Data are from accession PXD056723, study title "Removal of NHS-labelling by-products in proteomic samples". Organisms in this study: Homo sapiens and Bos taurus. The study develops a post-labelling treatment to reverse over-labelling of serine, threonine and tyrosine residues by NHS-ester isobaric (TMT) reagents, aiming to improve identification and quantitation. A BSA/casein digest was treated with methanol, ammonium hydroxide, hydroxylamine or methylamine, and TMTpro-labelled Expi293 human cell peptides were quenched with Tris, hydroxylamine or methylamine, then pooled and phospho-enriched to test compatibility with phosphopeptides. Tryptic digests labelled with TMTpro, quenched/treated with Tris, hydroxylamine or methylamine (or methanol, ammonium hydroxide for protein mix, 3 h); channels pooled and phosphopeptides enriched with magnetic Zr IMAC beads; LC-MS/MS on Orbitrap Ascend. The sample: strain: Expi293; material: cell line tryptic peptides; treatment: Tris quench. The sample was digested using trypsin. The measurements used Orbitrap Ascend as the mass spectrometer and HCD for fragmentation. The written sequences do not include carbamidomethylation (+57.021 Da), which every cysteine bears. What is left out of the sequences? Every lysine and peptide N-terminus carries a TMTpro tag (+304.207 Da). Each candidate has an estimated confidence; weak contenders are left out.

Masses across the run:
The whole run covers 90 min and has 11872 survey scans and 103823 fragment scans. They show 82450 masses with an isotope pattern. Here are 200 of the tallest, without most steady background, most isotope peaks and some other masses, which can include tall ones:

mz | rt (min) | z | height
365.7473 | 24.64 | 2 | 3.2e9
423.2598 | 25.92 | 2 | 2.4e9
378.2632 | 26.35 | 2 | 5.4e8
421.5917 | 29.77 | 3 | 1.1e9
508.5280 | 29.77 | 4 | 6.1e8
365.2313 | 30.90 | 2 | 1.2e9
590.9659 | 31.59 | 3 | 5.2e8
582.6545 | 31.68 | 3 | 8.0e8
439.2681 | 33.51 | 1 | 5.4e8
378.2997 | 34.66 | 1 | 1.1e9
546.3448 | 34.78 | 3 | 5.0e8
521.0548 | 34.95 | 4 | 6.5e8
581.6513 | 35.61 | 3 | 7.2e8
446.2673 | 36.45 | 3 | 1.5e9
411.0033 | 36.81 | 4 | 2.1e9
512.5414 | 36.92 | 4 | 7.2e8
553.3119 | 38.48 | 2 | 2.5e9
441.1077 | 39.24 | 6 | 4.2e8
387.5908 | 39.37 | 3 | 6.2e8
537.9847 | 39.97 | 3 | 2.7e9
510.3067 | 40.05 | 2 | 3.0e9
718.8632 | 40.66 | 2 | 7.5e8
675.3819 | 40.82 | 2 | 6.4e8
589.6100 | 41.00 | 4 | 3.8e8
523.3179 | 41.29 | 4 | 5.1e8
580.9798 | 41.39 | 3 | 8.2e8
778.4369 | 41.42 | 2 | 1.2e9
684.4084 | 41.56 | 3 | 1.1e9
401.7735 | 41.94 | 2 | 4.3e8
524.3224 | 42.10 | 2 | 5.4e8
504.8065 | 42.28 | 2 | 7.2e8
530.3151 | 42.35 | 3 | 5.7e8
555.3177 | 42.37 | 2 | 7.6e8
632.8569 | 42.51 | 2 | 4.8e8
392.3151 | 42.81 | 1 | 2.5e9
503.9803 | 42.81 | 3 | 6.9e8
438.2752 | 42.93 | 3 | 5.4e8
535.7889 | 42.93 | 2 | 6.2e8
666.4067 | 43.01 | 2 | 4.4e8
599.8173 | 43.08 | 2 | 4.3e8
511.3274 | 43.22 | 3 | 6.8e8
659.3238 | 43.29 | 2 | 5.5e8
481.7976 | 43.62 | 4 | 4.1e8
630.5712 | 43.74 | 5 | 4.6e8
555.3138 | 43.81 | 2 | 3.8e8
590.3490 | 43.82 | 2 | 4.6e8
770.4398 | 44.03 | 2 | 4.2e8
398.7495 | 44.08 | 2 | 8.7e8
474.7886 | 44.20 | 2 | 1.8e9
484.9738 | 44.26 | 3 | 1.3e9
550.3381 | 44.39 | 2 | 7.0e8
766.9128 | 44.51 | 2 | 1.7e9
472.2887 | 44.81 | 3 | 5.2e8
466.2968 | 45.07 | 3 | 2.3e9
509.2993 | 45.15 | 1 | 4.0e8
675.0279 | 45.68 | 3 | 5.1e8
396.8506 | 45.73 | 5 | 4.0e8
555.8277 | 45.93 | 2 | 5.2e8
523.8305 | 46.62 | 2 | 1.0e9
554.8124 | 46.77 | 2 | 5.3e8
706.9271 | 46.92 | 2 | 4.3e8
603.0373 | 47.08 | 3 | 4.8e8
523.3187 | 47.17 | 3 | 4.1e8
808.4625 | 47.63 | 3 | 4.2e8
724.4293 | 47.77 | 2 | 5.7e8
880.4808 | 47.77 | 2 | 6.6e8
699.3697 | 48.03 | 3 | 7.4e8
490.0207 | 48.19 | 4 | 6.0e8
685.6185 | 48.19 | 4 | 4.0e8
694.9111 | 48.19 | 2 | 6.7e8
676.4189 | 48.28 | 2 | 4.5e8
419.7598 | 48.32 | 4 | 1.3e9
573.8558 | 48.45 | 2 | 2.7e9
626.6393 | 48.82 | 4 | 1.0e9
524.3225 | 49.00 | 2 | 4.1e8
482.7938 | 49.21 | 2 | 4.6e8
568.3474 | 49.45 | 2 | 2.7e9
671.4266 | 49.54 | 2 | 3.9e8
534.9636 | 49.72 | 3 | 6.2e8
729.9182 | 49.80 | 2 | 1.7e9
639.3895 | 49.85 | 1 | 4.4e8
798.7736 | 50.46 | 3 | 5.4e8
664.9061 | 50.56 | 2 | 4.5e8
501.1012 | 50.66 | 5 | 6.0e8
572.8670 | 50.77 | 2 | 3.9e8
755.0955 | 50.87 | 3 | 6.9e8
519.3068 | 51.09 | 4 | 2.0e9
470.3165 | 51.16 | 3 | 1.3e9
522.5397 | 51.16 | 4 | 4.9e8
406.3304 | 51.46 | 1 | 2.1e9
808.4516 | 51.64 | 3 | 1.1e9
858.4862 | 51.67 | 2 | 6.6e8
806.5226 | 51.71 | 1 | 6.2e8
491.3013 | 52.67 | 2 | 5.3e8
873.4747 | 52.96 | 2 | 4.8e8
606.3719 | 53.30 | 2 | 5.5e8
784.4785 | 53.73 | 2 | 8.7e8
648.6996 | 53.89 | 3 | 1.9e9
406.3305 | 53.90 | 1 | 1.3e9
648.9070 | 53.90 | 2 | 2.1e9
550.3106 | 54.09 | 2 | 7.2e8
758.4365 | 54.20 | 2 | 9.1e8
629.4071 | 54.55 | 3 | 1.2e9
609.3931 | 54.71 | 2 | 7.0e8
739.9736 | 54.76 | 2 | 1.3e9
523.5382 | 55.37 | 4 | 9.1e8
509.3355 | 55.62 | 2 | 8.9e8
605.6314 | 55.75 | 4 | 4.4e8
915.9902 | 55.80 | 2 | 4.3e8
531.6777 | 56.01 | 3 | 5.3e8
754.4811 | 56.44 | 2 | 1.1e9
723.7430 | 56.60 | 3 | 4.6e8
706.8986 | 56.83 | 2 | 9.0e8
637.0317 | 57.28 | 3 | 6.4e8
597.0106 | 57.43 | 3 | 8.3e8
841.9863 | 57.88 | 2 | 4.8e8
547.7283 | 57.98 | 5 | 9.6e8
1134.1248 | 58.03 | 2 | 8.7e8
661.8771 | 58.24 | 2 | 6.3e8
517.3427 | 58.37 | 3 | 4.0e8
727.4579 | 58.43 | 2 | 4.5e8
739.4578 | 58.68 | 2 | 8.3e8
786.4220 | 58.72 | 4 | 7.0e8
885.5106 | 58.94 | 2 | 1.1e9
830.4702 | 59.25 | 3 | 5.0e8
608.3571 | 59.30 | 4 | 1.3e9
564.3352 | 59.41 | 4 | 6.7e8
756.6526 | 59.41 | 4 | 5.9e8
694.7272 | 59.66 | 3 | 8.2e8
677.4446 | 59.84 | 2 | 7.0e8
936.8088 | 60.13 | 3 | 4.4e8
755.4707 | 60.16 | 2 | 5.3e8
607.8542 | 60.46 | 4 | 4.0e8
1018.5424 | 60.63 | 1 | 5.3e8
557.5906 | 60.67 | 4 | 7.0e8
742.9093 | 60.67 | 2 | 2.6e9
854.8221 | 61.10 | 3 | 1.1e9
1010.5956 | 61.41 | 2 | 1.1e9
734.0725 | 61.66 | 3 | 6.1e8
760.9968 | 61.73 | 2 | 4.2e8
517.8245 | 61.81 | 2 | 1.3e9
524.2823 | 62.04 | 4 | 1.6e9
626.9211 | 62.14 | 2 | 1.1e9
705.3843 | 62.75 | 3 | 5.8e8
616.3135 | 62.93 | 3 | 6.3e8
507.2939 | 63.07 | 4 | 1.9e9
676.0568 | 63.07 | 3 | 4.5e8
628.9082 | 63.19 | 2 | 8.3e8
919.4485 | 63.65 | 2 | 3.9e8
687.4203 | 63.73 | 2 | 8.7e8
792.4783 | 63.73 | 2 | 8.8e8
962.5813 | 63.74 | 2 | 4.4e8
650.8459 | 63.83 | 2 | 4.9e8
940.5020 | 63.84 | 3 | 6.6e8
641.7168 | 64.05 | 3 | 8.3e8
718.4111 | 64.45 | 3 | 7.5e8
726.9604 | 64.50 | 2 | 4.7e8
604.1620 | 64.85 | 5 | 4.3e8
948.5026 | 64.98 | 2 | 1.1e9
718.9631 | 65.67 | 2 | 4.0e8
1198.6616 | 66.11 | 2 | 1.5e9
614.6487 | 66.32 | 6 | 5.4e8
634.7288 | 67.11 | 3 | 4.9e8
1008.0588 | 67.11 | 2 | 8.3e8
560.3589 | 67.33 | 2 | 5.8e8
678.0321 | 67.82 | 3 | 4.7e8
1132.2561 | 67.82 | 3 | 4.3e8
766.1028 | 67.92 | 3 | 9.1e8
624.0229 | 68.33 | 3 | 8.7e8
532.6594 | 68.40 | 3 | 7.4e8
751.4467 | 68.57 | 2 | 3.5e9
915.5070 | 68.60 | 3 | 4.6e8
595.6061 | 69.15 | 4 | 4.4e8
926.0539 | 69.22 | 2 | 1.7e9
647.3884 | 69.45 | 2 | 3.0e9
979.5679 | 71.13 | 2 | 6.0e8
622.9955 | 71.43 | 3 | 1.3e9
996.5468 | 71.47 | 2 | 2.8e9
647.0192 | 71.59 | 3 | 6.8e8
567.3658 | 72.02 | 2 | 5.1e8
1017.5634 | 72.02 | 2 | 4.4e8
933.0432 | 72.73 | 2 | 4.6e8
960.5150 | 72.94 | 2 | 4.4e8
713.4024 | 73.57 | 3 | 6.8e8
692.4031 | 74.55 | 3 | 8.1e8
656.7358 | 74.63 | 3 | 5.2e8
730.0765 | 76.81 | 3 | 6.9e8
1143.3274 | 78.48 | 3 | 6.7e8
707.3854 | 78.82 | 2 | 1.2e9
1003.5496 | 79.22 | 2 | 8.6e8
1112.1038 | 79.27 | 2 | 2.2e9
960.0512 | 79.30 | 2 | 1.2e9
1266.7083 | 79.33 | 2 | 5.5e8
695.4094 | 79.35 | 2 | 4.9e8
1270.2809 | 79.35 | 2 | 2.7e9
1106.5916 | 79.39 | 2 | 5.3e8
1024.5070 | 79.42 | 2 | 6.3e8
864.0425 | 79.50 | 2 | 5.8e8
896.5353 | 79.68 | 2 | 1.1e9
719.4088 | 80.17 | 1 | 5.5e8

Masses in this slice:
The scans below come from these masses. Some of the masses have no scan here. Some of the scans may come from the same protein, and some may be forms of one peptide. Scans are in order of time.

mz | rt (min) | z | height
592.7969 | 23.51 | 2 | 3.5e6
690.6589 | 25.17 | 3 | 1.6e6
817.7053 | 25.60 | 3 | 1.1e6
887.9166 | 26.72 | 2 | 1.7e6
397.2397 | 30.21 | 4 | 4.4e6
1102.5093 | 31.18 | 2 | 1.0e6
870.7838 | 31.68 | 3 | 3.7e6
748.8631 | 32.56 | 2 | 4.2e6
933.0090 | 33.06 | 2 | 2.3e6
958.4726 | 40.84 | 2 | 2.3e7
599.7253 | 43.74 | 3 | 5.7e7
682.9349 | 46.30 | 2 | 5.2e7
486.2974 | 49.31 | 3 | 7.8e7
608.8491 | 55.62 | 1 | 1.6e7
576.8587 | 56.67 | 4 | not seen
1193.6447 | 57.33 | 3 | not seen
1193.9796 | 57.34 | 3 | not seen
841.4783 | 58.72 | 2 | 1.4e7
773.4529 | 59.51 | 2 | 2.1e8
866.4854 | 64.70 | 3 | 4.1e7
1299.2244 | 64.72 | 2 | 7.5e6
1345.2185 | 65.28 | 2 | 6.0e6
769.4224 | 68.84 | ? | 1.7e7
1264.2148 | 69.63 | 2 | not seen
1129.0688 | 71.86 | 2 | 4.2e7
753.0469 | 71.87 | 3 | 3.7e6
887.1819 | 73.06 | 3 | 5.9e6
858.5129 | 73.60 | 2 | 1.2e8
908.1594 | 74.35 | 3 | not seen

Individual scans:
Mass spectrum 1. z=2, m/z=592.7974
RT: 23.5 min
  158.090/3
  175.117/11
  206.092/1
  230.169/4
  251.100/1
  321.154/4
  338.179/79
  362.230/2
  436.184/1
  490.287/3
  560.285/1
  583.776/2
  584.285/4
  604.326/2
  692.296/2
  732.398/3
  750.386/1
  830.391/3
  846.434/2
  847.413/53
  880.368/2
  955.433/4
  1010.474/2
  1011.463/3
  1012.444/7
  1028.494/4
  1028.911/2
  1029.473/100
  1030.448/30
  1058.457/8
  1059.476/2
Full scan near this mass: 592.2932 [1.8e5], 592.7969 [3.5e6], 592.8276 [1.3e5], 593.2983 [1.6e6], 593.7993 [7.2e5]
Best candidate: GQNQDYR, probability 99%
From: Nucleolin (NCL, P19338)
Explained peaks: 338.179 (y2) | 847.413 (b5) | 175.117 (y1) | 584.285 (p-NH3^2) | 321.154 (y2-NH3) | 732.398 (b4) | 158.090 (y1-NH3) | 830.391 (b5-NH3) | 490.287 (b2) | 1010.474 (b6) | 362.230 (b1) | 604.326 (b3) | 436.184 (y3-NH3)

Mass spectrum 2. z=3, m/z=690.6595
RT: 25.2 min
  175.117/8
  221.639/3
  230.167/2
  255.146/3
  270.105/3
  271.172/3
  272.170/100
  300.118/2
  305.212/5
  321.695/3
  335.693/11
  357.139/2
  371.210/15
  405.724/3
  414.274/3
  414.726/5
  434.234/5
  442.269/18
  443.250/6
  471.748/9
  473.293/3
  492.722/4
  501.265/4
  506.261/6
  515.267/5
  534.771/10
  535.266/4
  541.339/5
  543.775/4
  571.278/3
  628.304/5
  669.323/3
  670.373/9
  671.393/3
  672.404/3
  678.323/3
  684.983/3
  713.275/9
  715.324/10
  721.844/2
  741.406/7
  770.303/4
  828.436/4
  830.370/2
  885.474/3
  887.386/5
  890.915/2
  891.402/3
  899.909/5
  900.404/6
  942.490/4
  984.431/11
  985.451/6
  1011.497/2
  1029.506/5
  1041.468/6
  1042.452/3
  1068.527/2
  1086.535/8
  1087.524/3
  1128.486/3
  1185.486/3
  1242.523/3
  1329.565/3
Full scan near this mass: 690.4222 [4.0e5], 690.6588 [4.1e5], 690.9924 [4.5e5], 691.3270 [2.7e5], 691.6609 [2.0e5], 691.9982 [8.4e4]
Best candidate: HVEASGGSGPGDSGPSDPR, probability 99%
From: Zinc finger CCCH domain-containing protein 4 (ZC3H4, Q9UPT8)
Explained peaks: 272.170 (y2) | 442.269 (b1) | 371.210 (b4^2) | 984.431 (y10) | 335.693 (b3^2) | 715.324 (y7) | 534.771 (b9-H2O^2) | 471.748 (b7^2) | 670.373 (b3) | 175.117 (y1) | 1086.535 (b9) | 741.406 (b4) | 506.261 (b8-H2O^2) | 1041.468 (y11) | 900.404 (b17^2 isotope) | 515.267 (b8^2) | 414.726 (b5^2) | 541.339 (b2) | 1029.506 (b8) | 305.212 (whole tag) | 628.304 (y6) | 899.909 (b17^2) | 434.234 (b6-H2O^2) | 887.386 (y9) | 543.775 (b9^2) | 828.436 (b5) | 942.490 (b7) | 492.722 (y10^2) | 270.105 (internal PGD) | 1242.523 (y14) | 405.724 (b5-H2O^2) | 885.474 (b6) | 678.323 (b12^2) | 221.639 (b1^2) | 255.146 (y2-NH3) | 571.278 (y5) | 1185.486 (y13) | 1329.565 (y15) | 414.274 (a1) | 669.323 (b12-H2O^2) | 1128.486 (y12) | 271.172 (b2^2) | 684.983 (p-NH3^3) | 721.844 (b13^2) | 830.370 (y8) | 890.915 (b17-H2O^2) | 1011.497 (b8-H2O) | 357.139 (internal PGDS) | 300.118 (internal PSD) | 1068.527 (b9-H2O)

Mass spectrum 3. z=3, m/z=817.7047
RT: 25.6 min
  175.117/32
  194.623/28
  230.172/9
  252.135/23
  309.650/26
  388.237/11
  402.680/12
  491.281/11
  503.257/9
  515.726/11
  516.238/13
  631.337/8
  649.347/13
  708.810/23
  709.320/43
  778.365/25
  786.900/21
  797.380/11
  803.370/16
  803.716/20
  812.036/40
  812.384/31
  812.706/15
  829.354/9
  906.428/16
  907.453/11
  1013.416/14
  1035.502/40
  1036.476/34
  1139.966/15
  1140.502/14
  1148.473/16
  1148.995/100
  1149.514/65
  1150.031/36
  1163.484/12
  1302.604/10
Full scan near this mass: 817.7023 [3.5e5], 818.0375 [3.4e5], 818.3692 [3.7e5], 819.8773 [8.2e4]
Best candidate: GEGTEQEPSTTPEADDDGRR, probability 90%
From: Cleavage and polyadenylation specificity factor subunit 1 (CPSF1, Q10570)
Explained peaks: 812.036 (p-NH3^3) | 175.117 (y1) | 194.623 (y3^2) | 309.650 (y5^2) | 708.810 (y13^2) | 252.135 (y4^2) | 906.428 (b6) | 1013.416 (y9-NH3) | 649.347 (b4) | 402.680 (y7^2) | 491.281 (b2) | 515.726 (y9^2) | 388.237 (y3) | 1302.604 (b10-H2O) | 503.257 (y4) | 631.337 (b4-H2O)

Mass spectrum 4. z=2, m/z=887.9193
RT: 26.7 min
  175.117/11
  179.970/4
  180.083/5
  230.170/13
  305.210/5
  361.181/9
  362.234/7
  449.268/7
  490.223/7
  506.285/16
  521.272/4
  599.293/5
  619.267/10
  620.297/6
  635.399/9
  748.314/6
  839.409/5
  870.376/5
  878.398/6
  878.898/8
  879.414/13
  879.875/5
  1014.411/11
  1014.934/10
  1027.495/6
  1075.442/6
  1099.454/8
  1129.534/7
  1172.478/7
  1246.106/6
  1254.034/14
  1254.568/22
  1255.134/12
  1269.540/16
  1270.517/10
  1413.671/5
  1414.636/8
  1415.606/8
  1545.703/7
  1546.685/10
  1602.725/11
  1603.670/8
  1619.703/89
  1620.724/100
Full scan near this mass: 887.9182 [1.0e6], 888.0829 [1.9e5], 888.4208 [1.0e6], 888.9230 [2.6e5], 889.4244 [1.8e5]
Best candidate: GSGPPPTEEEEGER, probability 99%
From: Zinc finger CCCH domain-containing protein 4 (ZC3H4, Q9UPT8)
Explained peaks: 1269.540 (y11) | 506.285 (b3) | 879.414 (p-NH3^2) | 175.117 (y1) | 619.267 (y5) | 361.181 (y3) | 1414.636 (b11) | 878.898 (p-H2O^2) | 490.223 (y4) | 449.268 (b2) | 1172.478 (y10) | 362.234 (b1) | 1075.442 (y9) | 748.314 (y6) | 305.210 (whole tag)

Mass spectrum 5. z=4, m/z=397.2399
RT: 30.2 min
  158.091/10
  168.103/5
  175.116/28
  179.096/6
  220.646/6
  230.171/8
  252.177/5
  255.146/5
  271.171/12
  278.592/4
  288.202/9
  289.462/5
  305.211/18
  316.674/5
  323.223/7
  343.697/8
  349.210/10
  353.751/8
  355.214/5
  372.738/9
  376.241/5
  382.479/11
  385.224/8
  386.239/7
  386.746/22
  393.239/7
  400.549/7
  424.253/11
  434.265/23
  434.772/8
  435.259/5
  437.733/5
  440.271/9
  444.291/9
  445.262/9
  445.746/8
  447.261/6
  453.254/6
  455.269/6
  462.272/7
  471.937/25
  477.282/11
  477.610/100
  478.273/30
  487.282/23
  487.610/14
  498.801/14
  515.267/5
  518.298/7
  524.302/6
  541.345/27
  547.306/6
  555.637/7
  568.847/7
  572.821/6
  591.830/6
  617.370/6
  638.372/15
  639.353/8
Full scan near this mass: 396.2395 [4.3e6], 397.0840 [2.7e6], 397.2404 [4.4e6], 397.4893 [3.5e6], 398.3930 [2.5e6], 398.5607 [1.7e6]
Best candidate: EREAVRPGVLR, probability 99%
From: 2-aminoethanethiol dioxygenase (ADO, Q96SZ5)
Explained peaks: 175.116 (y1) | 541.345 (y5) | 434.265 (b1) | 498.801 (y9^2) | 349.210 (b6^3) | 158.091 (y1-NH3) | 444.291 (y4) | 445.262 (b5^2) | 288.202 (y2) | 591.830 (b8-NH3^2)

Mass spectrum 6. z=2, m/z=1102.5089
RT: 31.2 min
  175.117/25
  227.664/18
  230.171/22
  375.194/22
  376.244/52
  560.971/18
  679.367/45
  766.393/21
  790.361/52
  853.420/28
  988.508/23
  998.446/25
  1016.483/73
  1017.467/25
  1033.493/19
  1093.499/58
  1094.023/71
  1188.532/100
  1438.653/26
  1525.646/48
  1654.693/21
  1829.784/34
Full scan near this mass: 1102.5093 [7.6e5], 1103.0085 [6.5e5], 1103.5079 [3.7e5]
Best candidate: ASSESSYPTAESQAEAER, probability 99%
From: mRNA export factor GLE1 (GLE1, Q53GS7)
Explained peaks: 1188.532 (y11) | 1016.483 (b7) | 1094.023 (p-NH3^2) | 1093.499 (p-H2O^2) | 376.244 (b1) | 790.361 (y7) | 1525.646 (y14) | 679.367 (b4) | 1829.784 (b15) | 853.420 (b6) | 1438.653 (y13) | 175.117 (y1) | 998.446 (b7-H2O) | 375.194 (y3) | 766.393 (b5) | 1654.693 (y15)

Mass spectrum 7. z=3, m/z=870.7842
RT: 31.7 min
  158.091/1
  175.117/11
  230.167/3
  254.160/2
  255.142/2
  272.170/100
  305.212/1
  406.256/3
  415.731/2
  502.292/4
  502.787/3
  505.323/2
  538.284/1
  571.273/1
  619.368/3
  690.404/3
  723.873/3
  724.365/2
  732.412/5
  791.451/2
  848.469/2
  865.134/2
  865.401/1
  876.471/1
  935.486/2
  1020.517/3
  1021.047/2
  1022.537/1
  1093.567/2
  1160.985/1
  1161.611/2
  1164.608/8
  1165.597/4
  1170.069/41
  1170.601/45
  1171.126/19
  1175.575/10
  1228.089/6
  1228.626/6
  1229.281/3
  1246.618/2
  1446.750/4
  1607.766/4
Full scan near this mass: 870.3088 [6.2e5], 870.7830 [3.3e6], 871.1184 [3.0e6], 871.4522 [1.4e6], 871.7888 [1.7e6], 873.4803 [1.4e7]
Best candidate: TVNATGSSAAPGSSDKPSDPR, probability 99%
From: Zinc finger CCCH domain-containing protein 4 (ZC3H4, Q9UPT8)
Explained peaks: 272.170 (y2) | 175.117 (y1) | 1164.608 (b10) | 732.412 (internal SDKP) | 1446.750 (y11) | 502.292 (y6^2) | 1607.766 (b15) | 690.404 (b4) | 723.873 (y11^2) | 619.368 (b3) | 406.256 (b1) | 1093.567 (b9) | 505.323 (b2) | 255.142 (y2-NH3) | 791.451 (b5) | 254.160 (y2-H2O) | 848.469 (b6) | 1022.537 (b8) | 305.212 (whole tag) | 571.273 (y5) | 158.091 (y1-NH3) | 876.471 (internal PGSSDK)

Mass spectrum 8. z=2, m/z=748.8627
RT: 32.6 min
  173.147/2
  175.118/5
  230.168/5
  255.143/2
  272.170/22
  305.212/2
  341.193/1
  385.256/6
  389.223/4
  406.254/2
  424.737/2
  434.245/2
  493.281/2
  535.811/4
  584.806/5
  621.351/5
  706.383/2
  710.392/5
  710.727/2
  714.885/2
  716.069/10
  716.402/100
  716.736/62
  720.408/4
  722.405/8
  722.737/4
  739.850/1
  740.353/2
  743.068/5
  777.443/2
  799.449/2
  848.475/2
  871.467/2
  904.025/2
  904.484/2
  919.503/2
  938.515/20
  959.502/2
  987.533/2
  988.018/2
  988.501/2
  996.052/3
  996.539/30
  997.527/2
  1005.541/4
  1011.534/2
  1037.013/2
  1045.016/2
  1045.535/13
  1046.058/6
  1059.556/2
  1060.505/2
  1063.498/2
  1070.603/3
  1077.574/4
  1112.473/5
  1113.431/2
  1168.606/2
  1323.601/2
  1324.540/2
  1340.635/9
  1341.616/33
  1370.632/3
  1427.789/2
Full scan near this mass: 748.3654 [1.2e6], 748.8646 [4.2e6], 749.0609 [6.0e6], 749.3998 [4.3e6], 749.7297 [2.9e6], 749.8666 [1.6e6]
Best candidate: EASSSACDLPR, probability 90%
From: 2-aminoethanethiol dioxygenase (ADO, Q96SZ5)
Explained peaks: 272.170 (y2) | 385.256 (y3) | 1112.473 (b8) | 175.118 (y1) | 1063.498 (y10) | 406.254 (a1) | 740.353 (p-NH3^2) | 255.143 (y2-NH3) | 305.212 (whole tag)

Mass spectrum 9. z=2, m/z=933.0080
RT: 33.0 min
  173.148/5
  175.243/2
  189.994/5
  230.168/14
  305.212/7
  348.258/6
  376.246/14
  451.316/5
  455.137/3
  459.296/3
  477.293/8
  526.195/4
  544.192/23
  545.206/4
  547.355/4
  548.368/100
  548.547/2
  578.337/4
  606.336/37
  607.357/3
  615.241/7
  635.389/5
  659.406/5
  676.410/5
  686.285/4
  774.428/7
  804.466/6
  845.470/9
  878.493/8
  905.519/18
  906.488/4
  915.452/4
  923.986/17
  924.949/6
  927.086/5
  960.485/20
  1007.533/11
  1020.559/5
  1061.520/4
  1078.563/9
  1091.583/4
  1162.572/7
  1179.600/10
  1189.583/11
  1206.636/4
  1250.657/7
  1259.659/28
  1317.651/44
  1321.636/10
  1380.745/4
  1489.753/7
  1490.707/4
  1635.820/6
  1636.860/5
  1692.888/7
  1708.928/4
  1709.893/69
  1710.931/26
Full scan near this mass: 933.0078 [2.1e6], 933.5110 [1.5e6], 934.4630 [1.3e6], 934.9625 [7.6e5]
Best candidate: ATEPAADTGAQPK, probability 99%
From: Zinc finger CCCH domain-containing protein 4 (ZC3H4, Q9UPT8)
Explained peaks: 548.368 (y2) | 1317.651 (b11) | 606.336 (b3) | 1259.659 (y10) | 960.485 (b7) | 905.519 (y6) | 923.986 (p-H2O^2) | 376.246 (b1) | 1189.583 (b10) | 845.470 (b6) | 477.293 (b2) | 774.428 (b5) | 1489.753 (y12) | 305.212 (whole tag) | 804.466 (y5) | 348.258 (a1) | 1020.559 (y7) | 451.316 (y1) | 659.406 (y3-NH3) | 1061.520 (b8) | 1091.583 (y8) | 578.337 (a3) | 459.296 (b2-H2O)

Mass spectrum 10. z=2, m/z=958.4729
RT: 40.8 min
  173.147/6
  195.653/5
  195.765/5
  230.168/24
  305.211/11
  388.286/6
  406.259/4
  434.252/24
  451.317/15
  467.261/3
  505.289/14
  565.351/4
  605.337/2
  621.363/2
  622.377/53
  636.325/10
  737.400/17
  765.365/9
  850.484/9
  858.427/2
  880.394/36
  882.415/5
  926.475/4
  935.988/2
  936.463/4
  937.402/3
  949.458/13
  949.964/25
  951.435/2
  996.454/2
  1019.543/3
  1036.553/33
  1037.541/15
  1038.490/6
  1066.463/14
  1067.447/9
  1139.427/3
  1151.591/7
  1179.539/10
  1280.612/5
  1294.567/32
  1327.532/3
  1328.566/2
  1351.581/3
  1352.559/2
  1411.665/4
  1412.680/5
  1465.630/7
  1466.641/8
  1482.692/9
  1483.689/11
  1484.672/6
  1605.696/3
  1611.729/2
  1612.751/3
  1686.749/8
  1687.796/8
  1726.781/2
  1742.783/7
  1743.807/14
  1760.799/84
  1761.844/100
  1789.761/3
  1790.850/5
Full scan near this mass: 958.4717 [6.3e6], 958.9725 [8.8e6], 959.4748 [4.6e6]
Best candidate: EAMEDGEIDGNK, probability 99%
From: Nucleolin (NCL, P19338)
Explained peaks: 622.377 (y3) | 880.394 (b5) | 1036.553 (y7) | 1294.567 (b9) | 949.964 (p-NH3^2) | 434.252 (b1) | 737.400 (y4) | 451.317 (y1) | 505.289 (b2) | 1066.463 (b7) | 949.458 (p-H2O^2) | 1483.689 (y11 isotope) | 305.211 (whole tag) | 636.325 (b3) | 1179.539 (b8) | 765.365 (b4) | 850.484 (y5) | 1482.692 (y11) | 1466.641 (b11 isotope) | 1465.630 (b11) | 1280.612 (y9) | 1412.680 (y10 isotope) | 1411.665 (y10) | 406.259 (a1) | 565.351 (y2) | 1351.581 (b10)

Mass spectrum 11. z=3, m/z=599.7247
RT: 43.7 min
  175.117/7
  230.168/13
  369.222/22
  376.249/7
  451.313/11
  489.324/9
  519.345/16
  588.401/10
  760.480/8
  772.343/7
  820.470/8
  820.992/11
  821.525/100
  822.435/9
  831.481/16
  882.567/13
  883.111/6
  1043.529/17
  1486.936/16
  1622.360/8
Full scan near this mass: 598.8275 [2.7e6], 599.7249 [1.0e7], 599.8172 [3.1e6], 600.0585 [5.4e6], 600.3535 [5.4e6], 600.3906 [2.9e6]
Best candidate: ALVATPGKK, probability 99%
From: Nucleolin (NCL, P19338)
Explained peaks: 519.345 (y4^2) | 451.313 (y1) | 588.401 (b3) | 489.324 (b2) | 760.480 (b5) | 376.249 (b1)

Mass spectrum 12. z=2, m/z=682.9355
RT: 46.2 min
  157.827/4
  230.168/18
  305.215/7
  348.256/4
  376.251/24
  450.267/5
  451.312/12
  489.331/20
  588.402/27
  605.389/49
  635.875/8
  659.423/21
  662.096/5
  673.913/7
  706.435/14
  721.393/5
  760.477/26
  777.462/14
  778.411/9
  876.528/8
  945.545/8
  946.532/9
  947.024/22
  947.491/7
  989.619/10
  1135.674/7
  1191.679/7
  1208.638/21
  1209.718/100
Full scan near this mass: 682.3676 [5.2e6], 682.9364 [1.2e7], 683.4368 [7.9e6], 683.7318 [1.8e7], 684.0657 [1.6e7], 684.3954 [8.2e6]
Relative to scan 11, this peptide measures about 432.30 Da lighter. Shared peaks include scan 11's b1, b2, b3, b5 and y1.
Best candidate: ALVATPGK, probability 99%
From: Nucleolin (NCL, P19338)
Explained peaks: 605.389 (y3) | 588.402 (b3) | 760.477 (b5) | 376.251 (b1) | 659.423 (b4) | 489.331 (b2) | 706.435 (y4) | 777.462 (y5) | 451.312 (y1) | 989.619 (y7) | 876.528 (y6) | 348.256 (a1)

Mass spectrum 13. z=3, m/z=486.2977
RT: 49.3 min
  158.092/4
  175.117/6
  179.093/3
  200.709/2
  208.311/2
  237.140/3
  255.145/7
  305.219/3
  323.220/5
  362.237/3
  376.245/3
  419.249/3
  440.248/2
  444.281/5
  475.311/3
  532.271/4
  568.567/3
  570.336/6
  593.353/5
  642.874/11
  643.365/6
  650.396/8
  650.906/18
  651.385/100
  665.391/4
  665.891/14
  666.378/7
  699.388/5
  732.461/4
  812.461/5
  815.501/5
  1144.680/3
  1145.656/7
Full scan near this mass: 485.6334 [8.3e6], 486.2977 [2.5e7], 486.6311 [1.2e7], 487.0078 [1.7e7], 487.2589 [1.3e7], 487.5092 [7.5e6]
Best candidate: AIRLELQGPR, probability 99%
From: Nucleolin (NCL, P19338)
Explained peaks: 255.145 (y2-NH3) | 570.336 (y5) | 175.117 (y1) | 699.388 (y6) | 323.220 (b3^2) | 812.461 (y7) | 444.281 (b5^2) | 593.353 (b8^2) | 158.092 (y1-NH3) | 376.245 (b1)

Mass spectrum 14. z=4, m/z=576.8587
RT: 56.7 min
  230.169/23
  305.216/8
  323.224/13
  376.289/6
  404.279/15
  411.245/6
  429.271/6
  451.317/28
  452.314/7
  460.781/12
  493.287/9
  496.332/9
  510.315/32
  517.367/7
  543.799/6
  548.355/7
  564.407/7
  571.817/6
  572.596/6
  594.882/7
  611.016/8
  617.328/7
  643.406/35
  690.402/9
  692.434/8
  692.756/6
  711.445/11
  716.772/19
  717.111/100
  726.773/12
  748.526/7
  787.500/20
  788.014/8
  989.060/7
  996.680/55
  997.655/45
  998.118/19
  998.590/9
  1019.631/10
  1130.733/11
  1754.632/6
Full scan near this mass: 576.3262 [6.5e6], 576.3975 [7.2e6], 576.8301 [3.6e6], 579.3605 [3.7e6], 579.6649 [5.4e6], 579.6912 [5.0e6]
Best candidate: RFVNVVPTFGKK, probability 90%
From: Ubiquitin-like FUBI-ribosomal protein eS30 fusion protein (FAU, P62861)
Explained peaks: 643.406 (y6^2) | 510.315 (b6^2) | 451.317 (y1) | 460.781 (b5^2) | 1019.631 (b6) | 594.882 (y5^2) | 429.271 (y6^3) | 572.596 (p-NH3^4) | 411.245 (b4^2)

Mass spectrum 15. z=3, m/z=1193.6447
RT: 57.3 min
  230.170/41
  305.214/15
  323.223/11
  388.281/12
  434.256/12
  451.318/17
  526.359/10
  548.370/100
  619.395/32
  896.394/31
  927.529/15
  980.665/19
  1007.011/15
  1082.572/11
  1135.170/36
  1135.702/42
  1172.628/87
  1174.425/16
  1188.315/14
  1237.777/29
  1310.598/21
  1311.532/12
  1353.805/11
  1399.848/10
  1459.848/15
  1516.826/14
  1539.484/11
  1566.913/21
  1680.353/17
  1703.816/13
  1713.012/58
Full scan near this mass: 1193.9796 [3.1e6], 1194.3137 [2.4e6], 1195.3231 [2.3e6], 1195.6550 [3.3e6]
Best candidate: EAM(+15.99)EDGEIDGNKVTLDWAKPK, probability 90%
From: Nucleolin (NCL, P19338)
Explained peaks: 548.370 (y2) | 1135.170 (y12^2) | 619.395 (y5^2) | 896.394 (b5) | 1237.777 (y5) | 1566.913 (y8) | 980.665 (y3) | 451.318 (y1) | 305.214 (whole tag) | 1007.011 (b13^2) | 434.256 (b1) | 526.359 (y4^2)

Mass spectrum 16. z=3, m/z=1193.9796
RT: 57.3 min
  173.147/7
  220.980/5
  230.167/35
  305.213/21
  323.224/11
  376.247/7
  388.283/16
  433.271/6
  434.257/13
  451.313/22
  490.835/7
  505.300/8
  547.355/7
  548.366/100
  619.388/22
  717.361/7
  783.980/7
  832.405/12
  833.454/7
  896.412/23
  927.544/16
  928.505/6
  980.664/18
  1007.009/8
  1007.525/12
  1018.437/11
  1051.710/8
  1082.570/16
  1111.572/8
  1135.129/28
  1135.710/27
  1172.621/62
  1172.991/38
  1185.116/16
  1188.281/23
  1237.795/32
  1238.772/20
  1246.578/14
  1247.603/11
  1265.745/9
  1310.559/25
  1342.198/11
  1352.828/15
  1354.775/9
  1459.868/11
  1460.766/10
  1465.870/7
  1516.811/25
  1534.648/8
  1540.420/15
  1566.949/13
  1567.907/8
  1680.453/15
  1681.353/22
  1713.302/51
Best candidate: EAM(+15.99)EDGEIDGNKVTLDWAKPK selected as M+1, probability 98%
From: Nucleolin (NCL, P19338)
Explained peaks: 548.366 (y2) | 1237.795 (y5) | 1310.559 (b9) | 896.412 (b5) | 619.388 (y5^2) | 451.313 (y1) | 305.213 (whole tag) | 980.664 (y3) | 1352.828 (y6) | 1246.578 (b9-CH4SO) | 1566.949 (y8) | 434.257 (b1) | 832.405 (b5-CH4SO) | 1051.710 (y4) | 1007.009 (b13^2) | 505.300 (b2) | 490.835 (y3^2) | 783.980 (y8^2)

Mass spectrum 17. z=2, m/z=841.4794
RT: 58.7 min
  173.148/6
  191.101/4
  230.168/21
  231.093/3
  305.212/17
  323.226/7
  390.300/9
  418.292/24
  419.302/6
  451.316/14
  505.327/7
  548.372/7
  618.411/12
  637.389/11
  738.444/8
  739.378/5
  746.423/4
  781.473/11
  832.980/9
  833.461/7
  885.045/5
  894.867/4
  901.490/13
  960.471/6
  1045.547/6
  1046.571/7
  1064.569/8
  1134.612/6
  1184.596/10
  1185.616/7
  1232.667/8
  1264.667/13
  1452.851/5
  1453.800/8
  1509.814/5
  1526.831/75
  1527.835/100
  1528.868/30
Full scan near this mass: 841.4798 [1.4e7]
Best candidate: ISLYYTGEK, probability 99%
From: Nucleolin (NCL, P19338)
Explained peaks: 418.292 (b1) | 305.212 (whole tag) | 451.316 (y1) | 901.490 (y5) | 1264.667 (y8) | 618.411 (b3) | 637.389 (y3) | 781.473 (b4) | 832.980 (p-NH3^2) | 390.300 (a1) | 505.327 (b2)

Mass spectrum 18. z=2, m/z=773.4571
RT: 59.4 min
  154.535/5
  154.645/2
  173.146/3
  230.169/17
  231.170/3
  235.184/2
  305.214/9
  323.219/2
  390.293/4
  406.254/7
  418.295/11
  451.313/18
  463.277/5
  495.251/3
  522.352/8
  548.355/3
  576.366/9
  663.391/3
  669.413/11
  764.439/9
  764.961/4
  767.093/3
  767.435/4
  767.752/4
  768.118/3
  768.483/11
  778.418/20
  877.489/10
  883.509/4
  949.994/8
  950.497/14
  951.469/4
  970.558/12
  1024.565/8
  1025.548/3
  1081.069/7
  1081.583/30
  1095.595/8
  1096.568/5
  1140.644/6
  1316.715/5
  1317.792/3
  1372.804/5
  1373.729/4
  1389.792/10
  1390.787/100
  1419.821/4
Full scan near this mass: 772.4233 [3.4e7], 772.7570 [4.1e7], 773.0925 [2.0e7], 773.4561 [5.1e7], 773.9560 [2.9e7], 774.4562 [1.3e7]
Best candidate: TGISDVFAK, probability 99%
From: Nucleolin (NCL, P19338)
Explained peaks: 778.418 (b5) | 451.313 (y1) | 970.558 (y6) | 768.483 (y4) | 669.413 (y3) | 877.489 (b6) | 576.366 (b3) | 764.439 (p-H2O^2) | 522.352 (y2) | 1095.595 (b8) | 1024.565 (b7) | 406.254 (b1) | 1140.644 (y8) | 463.277 (b2) | 883.509 (y5) | 548.355 (a3) | 663.391 (b4)

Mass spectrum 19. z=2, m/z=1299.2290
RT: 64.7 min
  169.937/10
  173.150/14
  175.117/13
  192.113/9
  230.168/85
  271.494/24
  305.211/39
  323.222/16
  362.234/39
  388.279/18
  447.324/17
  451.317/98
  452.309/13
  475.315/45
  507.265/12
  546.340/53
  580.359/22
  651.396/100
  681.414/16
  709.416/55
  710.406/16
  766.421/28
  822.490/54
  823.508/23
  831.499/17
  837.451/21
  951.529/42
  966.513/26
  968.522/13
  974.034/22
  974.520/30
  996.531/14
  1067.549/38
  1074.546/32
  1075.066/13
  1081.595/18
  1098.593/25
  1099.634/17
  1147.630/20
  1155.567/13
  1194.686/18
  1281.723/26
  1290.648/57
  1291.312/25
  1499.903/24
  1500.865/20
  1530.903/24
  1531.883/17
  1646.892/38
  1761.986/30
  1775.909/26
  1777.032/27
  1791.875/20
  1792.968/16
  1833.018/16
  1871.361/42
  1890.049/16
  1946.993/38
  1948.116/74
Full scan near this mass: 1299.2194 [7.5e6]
Best candidate: GIAYIEFKTEADAEK, probability 99%
From: Nucleolin (NCL, P19338)
Explained peaks: 651.396 (y3) | 451.317 (y1) | 709.416 (b4) | 822.490 (b5) | 475.315 (b2) | 951.529 (b6) | 362.234 (b1) | 305.211 (whole tag) | 1067.549 (y7) | 1646.892 (y9) | 766.421 (y4) | 966.513 (y6) | 1098.593 (b7) | 1530.903 (b8) | 974.034 (b12^2) | 580.359 (y2) | 837.451 (y5) | 447.324 (a2)

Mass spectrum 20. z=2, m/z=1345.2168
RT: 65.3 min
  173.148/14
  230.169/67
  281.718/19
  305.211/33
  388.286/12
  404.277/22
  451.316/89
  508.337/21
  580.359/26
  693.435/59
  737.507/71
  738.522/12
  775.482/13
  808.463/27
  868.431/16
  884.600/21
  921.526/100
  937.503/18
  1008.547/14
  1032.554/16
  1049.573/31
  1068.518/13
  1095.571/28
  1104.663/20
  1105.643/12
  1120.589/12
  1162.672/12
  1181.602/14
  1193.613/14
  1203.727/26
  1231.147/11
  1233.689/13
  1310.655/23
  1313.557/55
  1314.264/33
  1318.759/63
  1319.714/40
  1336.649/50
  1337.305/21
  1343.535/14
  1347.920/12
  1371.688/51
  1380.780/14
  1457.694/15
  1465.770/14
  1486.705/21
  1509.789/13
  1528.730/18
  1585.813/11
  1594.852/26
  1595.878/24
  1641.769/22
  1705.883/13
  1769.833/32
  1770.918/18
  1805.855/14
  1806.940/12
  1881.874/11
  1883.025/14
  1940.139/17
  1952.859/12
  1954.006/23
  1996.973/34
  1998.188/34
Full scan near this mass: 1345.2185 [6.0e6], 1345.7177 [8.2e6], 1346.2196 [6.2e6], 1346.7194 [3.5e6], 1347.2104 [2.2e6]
Best candidate: KFGYVDFESAEDLEK, probability 99%
From: Nucleolin (NCL, P19338)
Explained peaks: 451.316 (y1) | 737.507 (b1) | 1318.759 (b6) | 693.435 (y3) | 1371.688 (y9) | 1996.973 (b12) | 305.211 (whole tag) | 1095.571 (y7) | 808.463 (y4) | 1594.852 (b8) | 1203.727 (b5) | 580.359 (y2) | 1486.705 (y10) | 1104.663 (b4) | 937.503 (y5) | 1008.547 (y6) | 1805.855 (y13)
Likely co-fragmented peptide: VTTM(+15.99)DAELEFAIQPNTTGK (2+, m/z 1345.70): 508.337 (y2) | 868.431 (b5) | 921.526 (y6) | 1068.518 (b7) | 1162.672 (y8) | 1457.694 (b10) | 1528.730 (b11)

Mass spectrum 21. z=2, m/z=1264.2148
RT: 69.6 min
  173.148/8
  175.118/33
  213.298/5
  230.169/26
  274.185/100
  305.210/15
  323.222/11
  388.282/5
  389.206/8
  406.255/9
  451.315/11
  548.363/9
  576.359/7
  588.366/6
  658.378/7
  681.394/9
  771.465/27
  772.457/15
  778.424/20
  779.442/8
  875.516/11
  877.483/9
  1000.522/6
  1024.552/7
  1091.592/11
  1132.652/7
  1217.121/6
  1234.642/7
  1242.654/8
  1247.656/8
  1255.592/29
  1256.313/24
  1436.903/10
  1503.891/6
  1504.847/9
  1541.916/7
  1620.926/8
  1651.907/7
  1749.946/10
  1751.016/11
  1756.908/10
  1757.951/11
Relative to scan 18, the neutral mass is about 981.52 Da heavier. The peaks in common include scan 18's b1, b3, b5, b6 and b7. Moved by the same mass: scan 18's y2 to 1503.891 (y11 here).
Best candidate: TGISDVFAKNDLAVVDVR, probability 99%
From: Nucleolin (NCL, P19338)
Explained peaks: 274.185 (y2) | 175.118 (y1) | 771.465 (y7) | 778.424 (b5) | 305.210 (whole tag) | 875.516 (y13^2) | 406.255 (b1) | 548.363 (a3) | 877.483 (b6) | 389.206 (y3) | 1024.552 (b7) | 658.378 (y6) | 576.359 (b3) | 1000.522 (y9) | 1503.891 (y11)

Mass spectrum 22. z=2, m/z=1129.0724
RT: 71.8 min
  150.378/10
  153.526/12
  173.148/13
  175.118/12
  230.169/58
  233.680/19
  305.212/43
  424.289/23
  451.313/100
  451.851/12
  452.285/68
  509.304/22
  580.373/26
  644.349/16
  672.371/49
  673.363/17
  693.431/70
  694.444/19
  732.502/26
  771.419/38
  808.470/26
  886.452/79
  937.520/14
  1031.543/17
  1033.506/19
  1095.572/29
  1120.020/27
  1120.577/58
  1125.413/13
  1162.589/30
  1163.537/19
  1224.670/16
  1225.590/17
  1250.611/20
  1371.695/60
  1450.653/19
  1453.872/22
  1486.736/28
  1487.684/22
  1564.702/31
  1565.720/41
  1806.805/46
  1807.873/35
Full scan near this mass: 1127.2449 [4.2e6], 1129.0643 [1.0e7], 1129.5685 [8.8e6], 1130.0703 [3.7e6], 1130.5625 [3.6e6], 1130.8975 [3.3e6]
Relative to scan 20, the neutral mass is about 432.29 Da lighter. Shared peaks include scan 20's y1, y2, y4, y5, y7, y9 and y10. Shifted by that mass: scan 20's b4 to 672.371 (b3 here), b6 to 886.452 (b5 here), b8 to 1162.589 (b7 here), b12 to 1564.702 (b11 here).
Best candidate: FGYVDFESAEDLEK, probability 99%
From: Nucleolin (NCL, P19338)
Explained peaks: 451.313 (y1) | 886.452 (b5) | 452.285 (b1) | 1371.695 (y9) | 1120.577 (p-NH3^2) | 672.371 (b3) | 1806.805 (b13) | 305.212 (whole tag) | 1564.702 (b11) | 1162.589 (b7) | 1095.572 (y7) | 1486.736 (y10) | 808.470 (y4) | 580.373 (y2) | 424.289 (a1) | 509.304 (b2) | 937.520 (y5)

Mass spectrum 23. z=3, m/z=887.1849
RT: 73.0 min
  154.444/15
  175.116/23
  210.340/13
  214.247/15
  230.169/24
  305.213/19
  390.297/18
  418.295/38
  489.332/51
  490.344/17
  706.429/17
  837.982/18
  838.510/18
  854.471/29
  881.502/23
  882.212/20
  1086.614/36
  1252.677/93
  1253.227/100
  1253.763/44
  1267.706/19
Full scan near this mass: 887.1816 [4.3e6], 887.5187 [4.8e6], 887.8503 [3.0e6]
Best candidate: unassigned

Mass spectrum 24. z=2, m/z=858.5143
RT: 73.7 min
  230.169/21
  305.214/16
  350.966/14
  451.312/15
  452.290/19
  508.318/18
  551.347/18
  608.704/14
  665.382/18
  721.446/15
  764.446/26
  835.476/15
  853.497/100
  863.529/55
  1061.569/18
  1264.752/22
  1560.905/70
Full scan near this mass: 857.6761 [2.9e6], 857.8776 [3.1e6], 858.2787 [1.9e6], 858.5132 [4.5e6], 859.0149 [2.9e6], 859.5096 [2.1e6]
Best candidate: FVNVVPTFGK, probability 99%
From: Ubiquitin-like FUBI-ribosomal protein eS30 fusion protein (FAU, P62861)
Explained peaks: 853.497 (y5) | 863.529 (b5) | 764.446 (b4) | 1264.752 (y9) | 452.290 (b1) | 665.382 (b3) | 551.347 (b2) | 305.214 (whole tag) | 835.476 (y5-H2O) | 451.312 (y1)

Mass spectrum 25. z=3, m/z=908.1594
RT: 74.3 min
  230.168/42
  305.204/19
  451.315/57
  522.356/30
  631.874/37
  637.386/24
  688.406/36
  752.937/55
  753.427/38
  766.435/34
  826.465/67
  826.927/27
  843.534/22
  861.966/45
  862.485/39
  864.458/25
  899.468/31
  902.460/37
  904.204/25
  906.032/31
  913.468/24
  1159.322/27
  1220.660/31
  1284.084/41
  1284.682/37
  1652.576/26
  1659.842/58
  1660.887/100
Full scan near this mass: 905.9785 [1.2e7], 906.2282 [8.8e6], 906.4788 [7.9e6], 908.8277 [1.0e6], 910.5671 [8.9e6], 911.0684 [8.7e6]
Best candidate: SKGYAFIEFASFEDAK, probability 99%
From: Nucleolin (NCL, P19338)
Explained peaks: 826.465 (b9^2) | 451.315 (y1) | 752.937 (b8^2) | 631.874 (b6^2) | 688.406 (b7^2) | 766.435 (y4) | 522.356 (y2) | 637.386 (y3)

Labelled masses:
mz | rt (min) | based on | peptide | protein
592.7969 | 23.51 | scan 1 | GQNQDYR | NCL
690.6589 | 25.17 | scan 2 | HVEASGGSGPGDSGPSDPR | ZC3H4
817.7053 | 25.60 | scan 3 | GEGTEQEPSTTPEADDDGRR | CPSF1
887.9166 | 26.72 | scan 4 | GSGPPPTEEEEGER | ZC3H4
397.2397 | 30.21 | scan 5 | EREAVRPGVLR | ADO
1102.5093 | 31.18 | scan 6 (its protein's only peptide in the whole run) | ASSESSYPTAESQAEAER | GLE1 (rests on one peptide)
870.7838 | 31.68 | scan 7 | TVNATGSSAAPGSSDKPSDPR | ZC3H4
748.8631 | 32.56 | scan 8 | EASSSACDLPR | ADO
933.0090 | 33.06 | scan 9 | ATEPAADTGAQPK | ZC3H4
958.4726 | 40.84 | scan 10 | EAMEDGEIDGNK | NCL
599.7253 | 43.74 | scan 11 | ALVATPGKK | NCL
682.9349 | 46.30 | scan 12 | ALVATPGK | NCL
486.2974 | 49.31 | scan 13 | AIRLELQGPR | NCL
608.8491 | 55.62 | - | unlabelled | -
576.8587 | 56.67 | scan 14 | RFVNVVPTFGKK | FAU
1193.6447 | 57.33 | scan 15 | EAM(+15.99)EDGEIDGNKVTLDWAKPK | NCL
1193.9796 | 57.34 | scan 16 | EAM(+15.99)EDGEIDGNKVTLDWAKPK selected as M+1 | NCL
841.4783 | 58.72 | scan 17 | ISLYYTGEK | NCL
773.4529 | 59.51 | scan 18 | TGISDVFAK | NCL
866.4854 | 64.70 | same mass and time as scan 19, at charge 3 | GIAYIEFKTEADAEK | NCL
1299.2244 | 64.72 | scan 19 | GIAYIEFKTEADAEK | NCL
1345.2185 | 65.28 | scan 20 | KFGYVDFESAEDLEK | NCL
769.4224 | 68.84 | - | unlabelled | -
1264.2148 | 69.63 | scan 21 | TGISDVFAKNDLAVVDVR | NCL
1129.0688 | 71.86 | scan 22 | FGYVDFESAEDLEK | NCL
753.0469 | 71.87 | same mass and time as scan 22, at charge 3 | FGYVDFESAEDLEK | NCL
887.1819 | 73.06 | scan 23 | unlabelled | -
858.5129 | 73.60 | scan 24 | FVNVVPTFGK | FAU
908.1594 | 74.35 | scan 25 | SKGYAFIEFASFEDAK | NCL

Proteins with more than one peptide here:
- Scans 1, 10, 11, 12, 13, 15, 16, 17, 18, 19, 20, 21, 22 and 25: 13 peptides of Nucleolin (NCL, P19338). These scans cover residues 117-125, 325-342, 348-362, 430-444, 459-474, 522-537, 552-561 and 628-648 of its 710 residues.
- Scans 2, 4, 7 and 9: 4 peptides of Zinc finger CCCH domain-containing protein 4 (ZC3H4, Q9UPT8). These scans cover residues 873-891, 917-930, 1052-1072 and 1160-1172 of its 1303 residues.
- Scans 5 and 8: 2 peptides of 2-aminoethanethiol dioxygenase (ADO, Q96SZ5). These scans cover residues 161-171 and 233-243 of its 270 residues.
- Scans 14 and 24: 2 peptides of Ubiquitin-like FUBI-ribosomal protein eS30 fusion protein (FAU, P62861). These scans cover residues 115-126 of its 133 residues.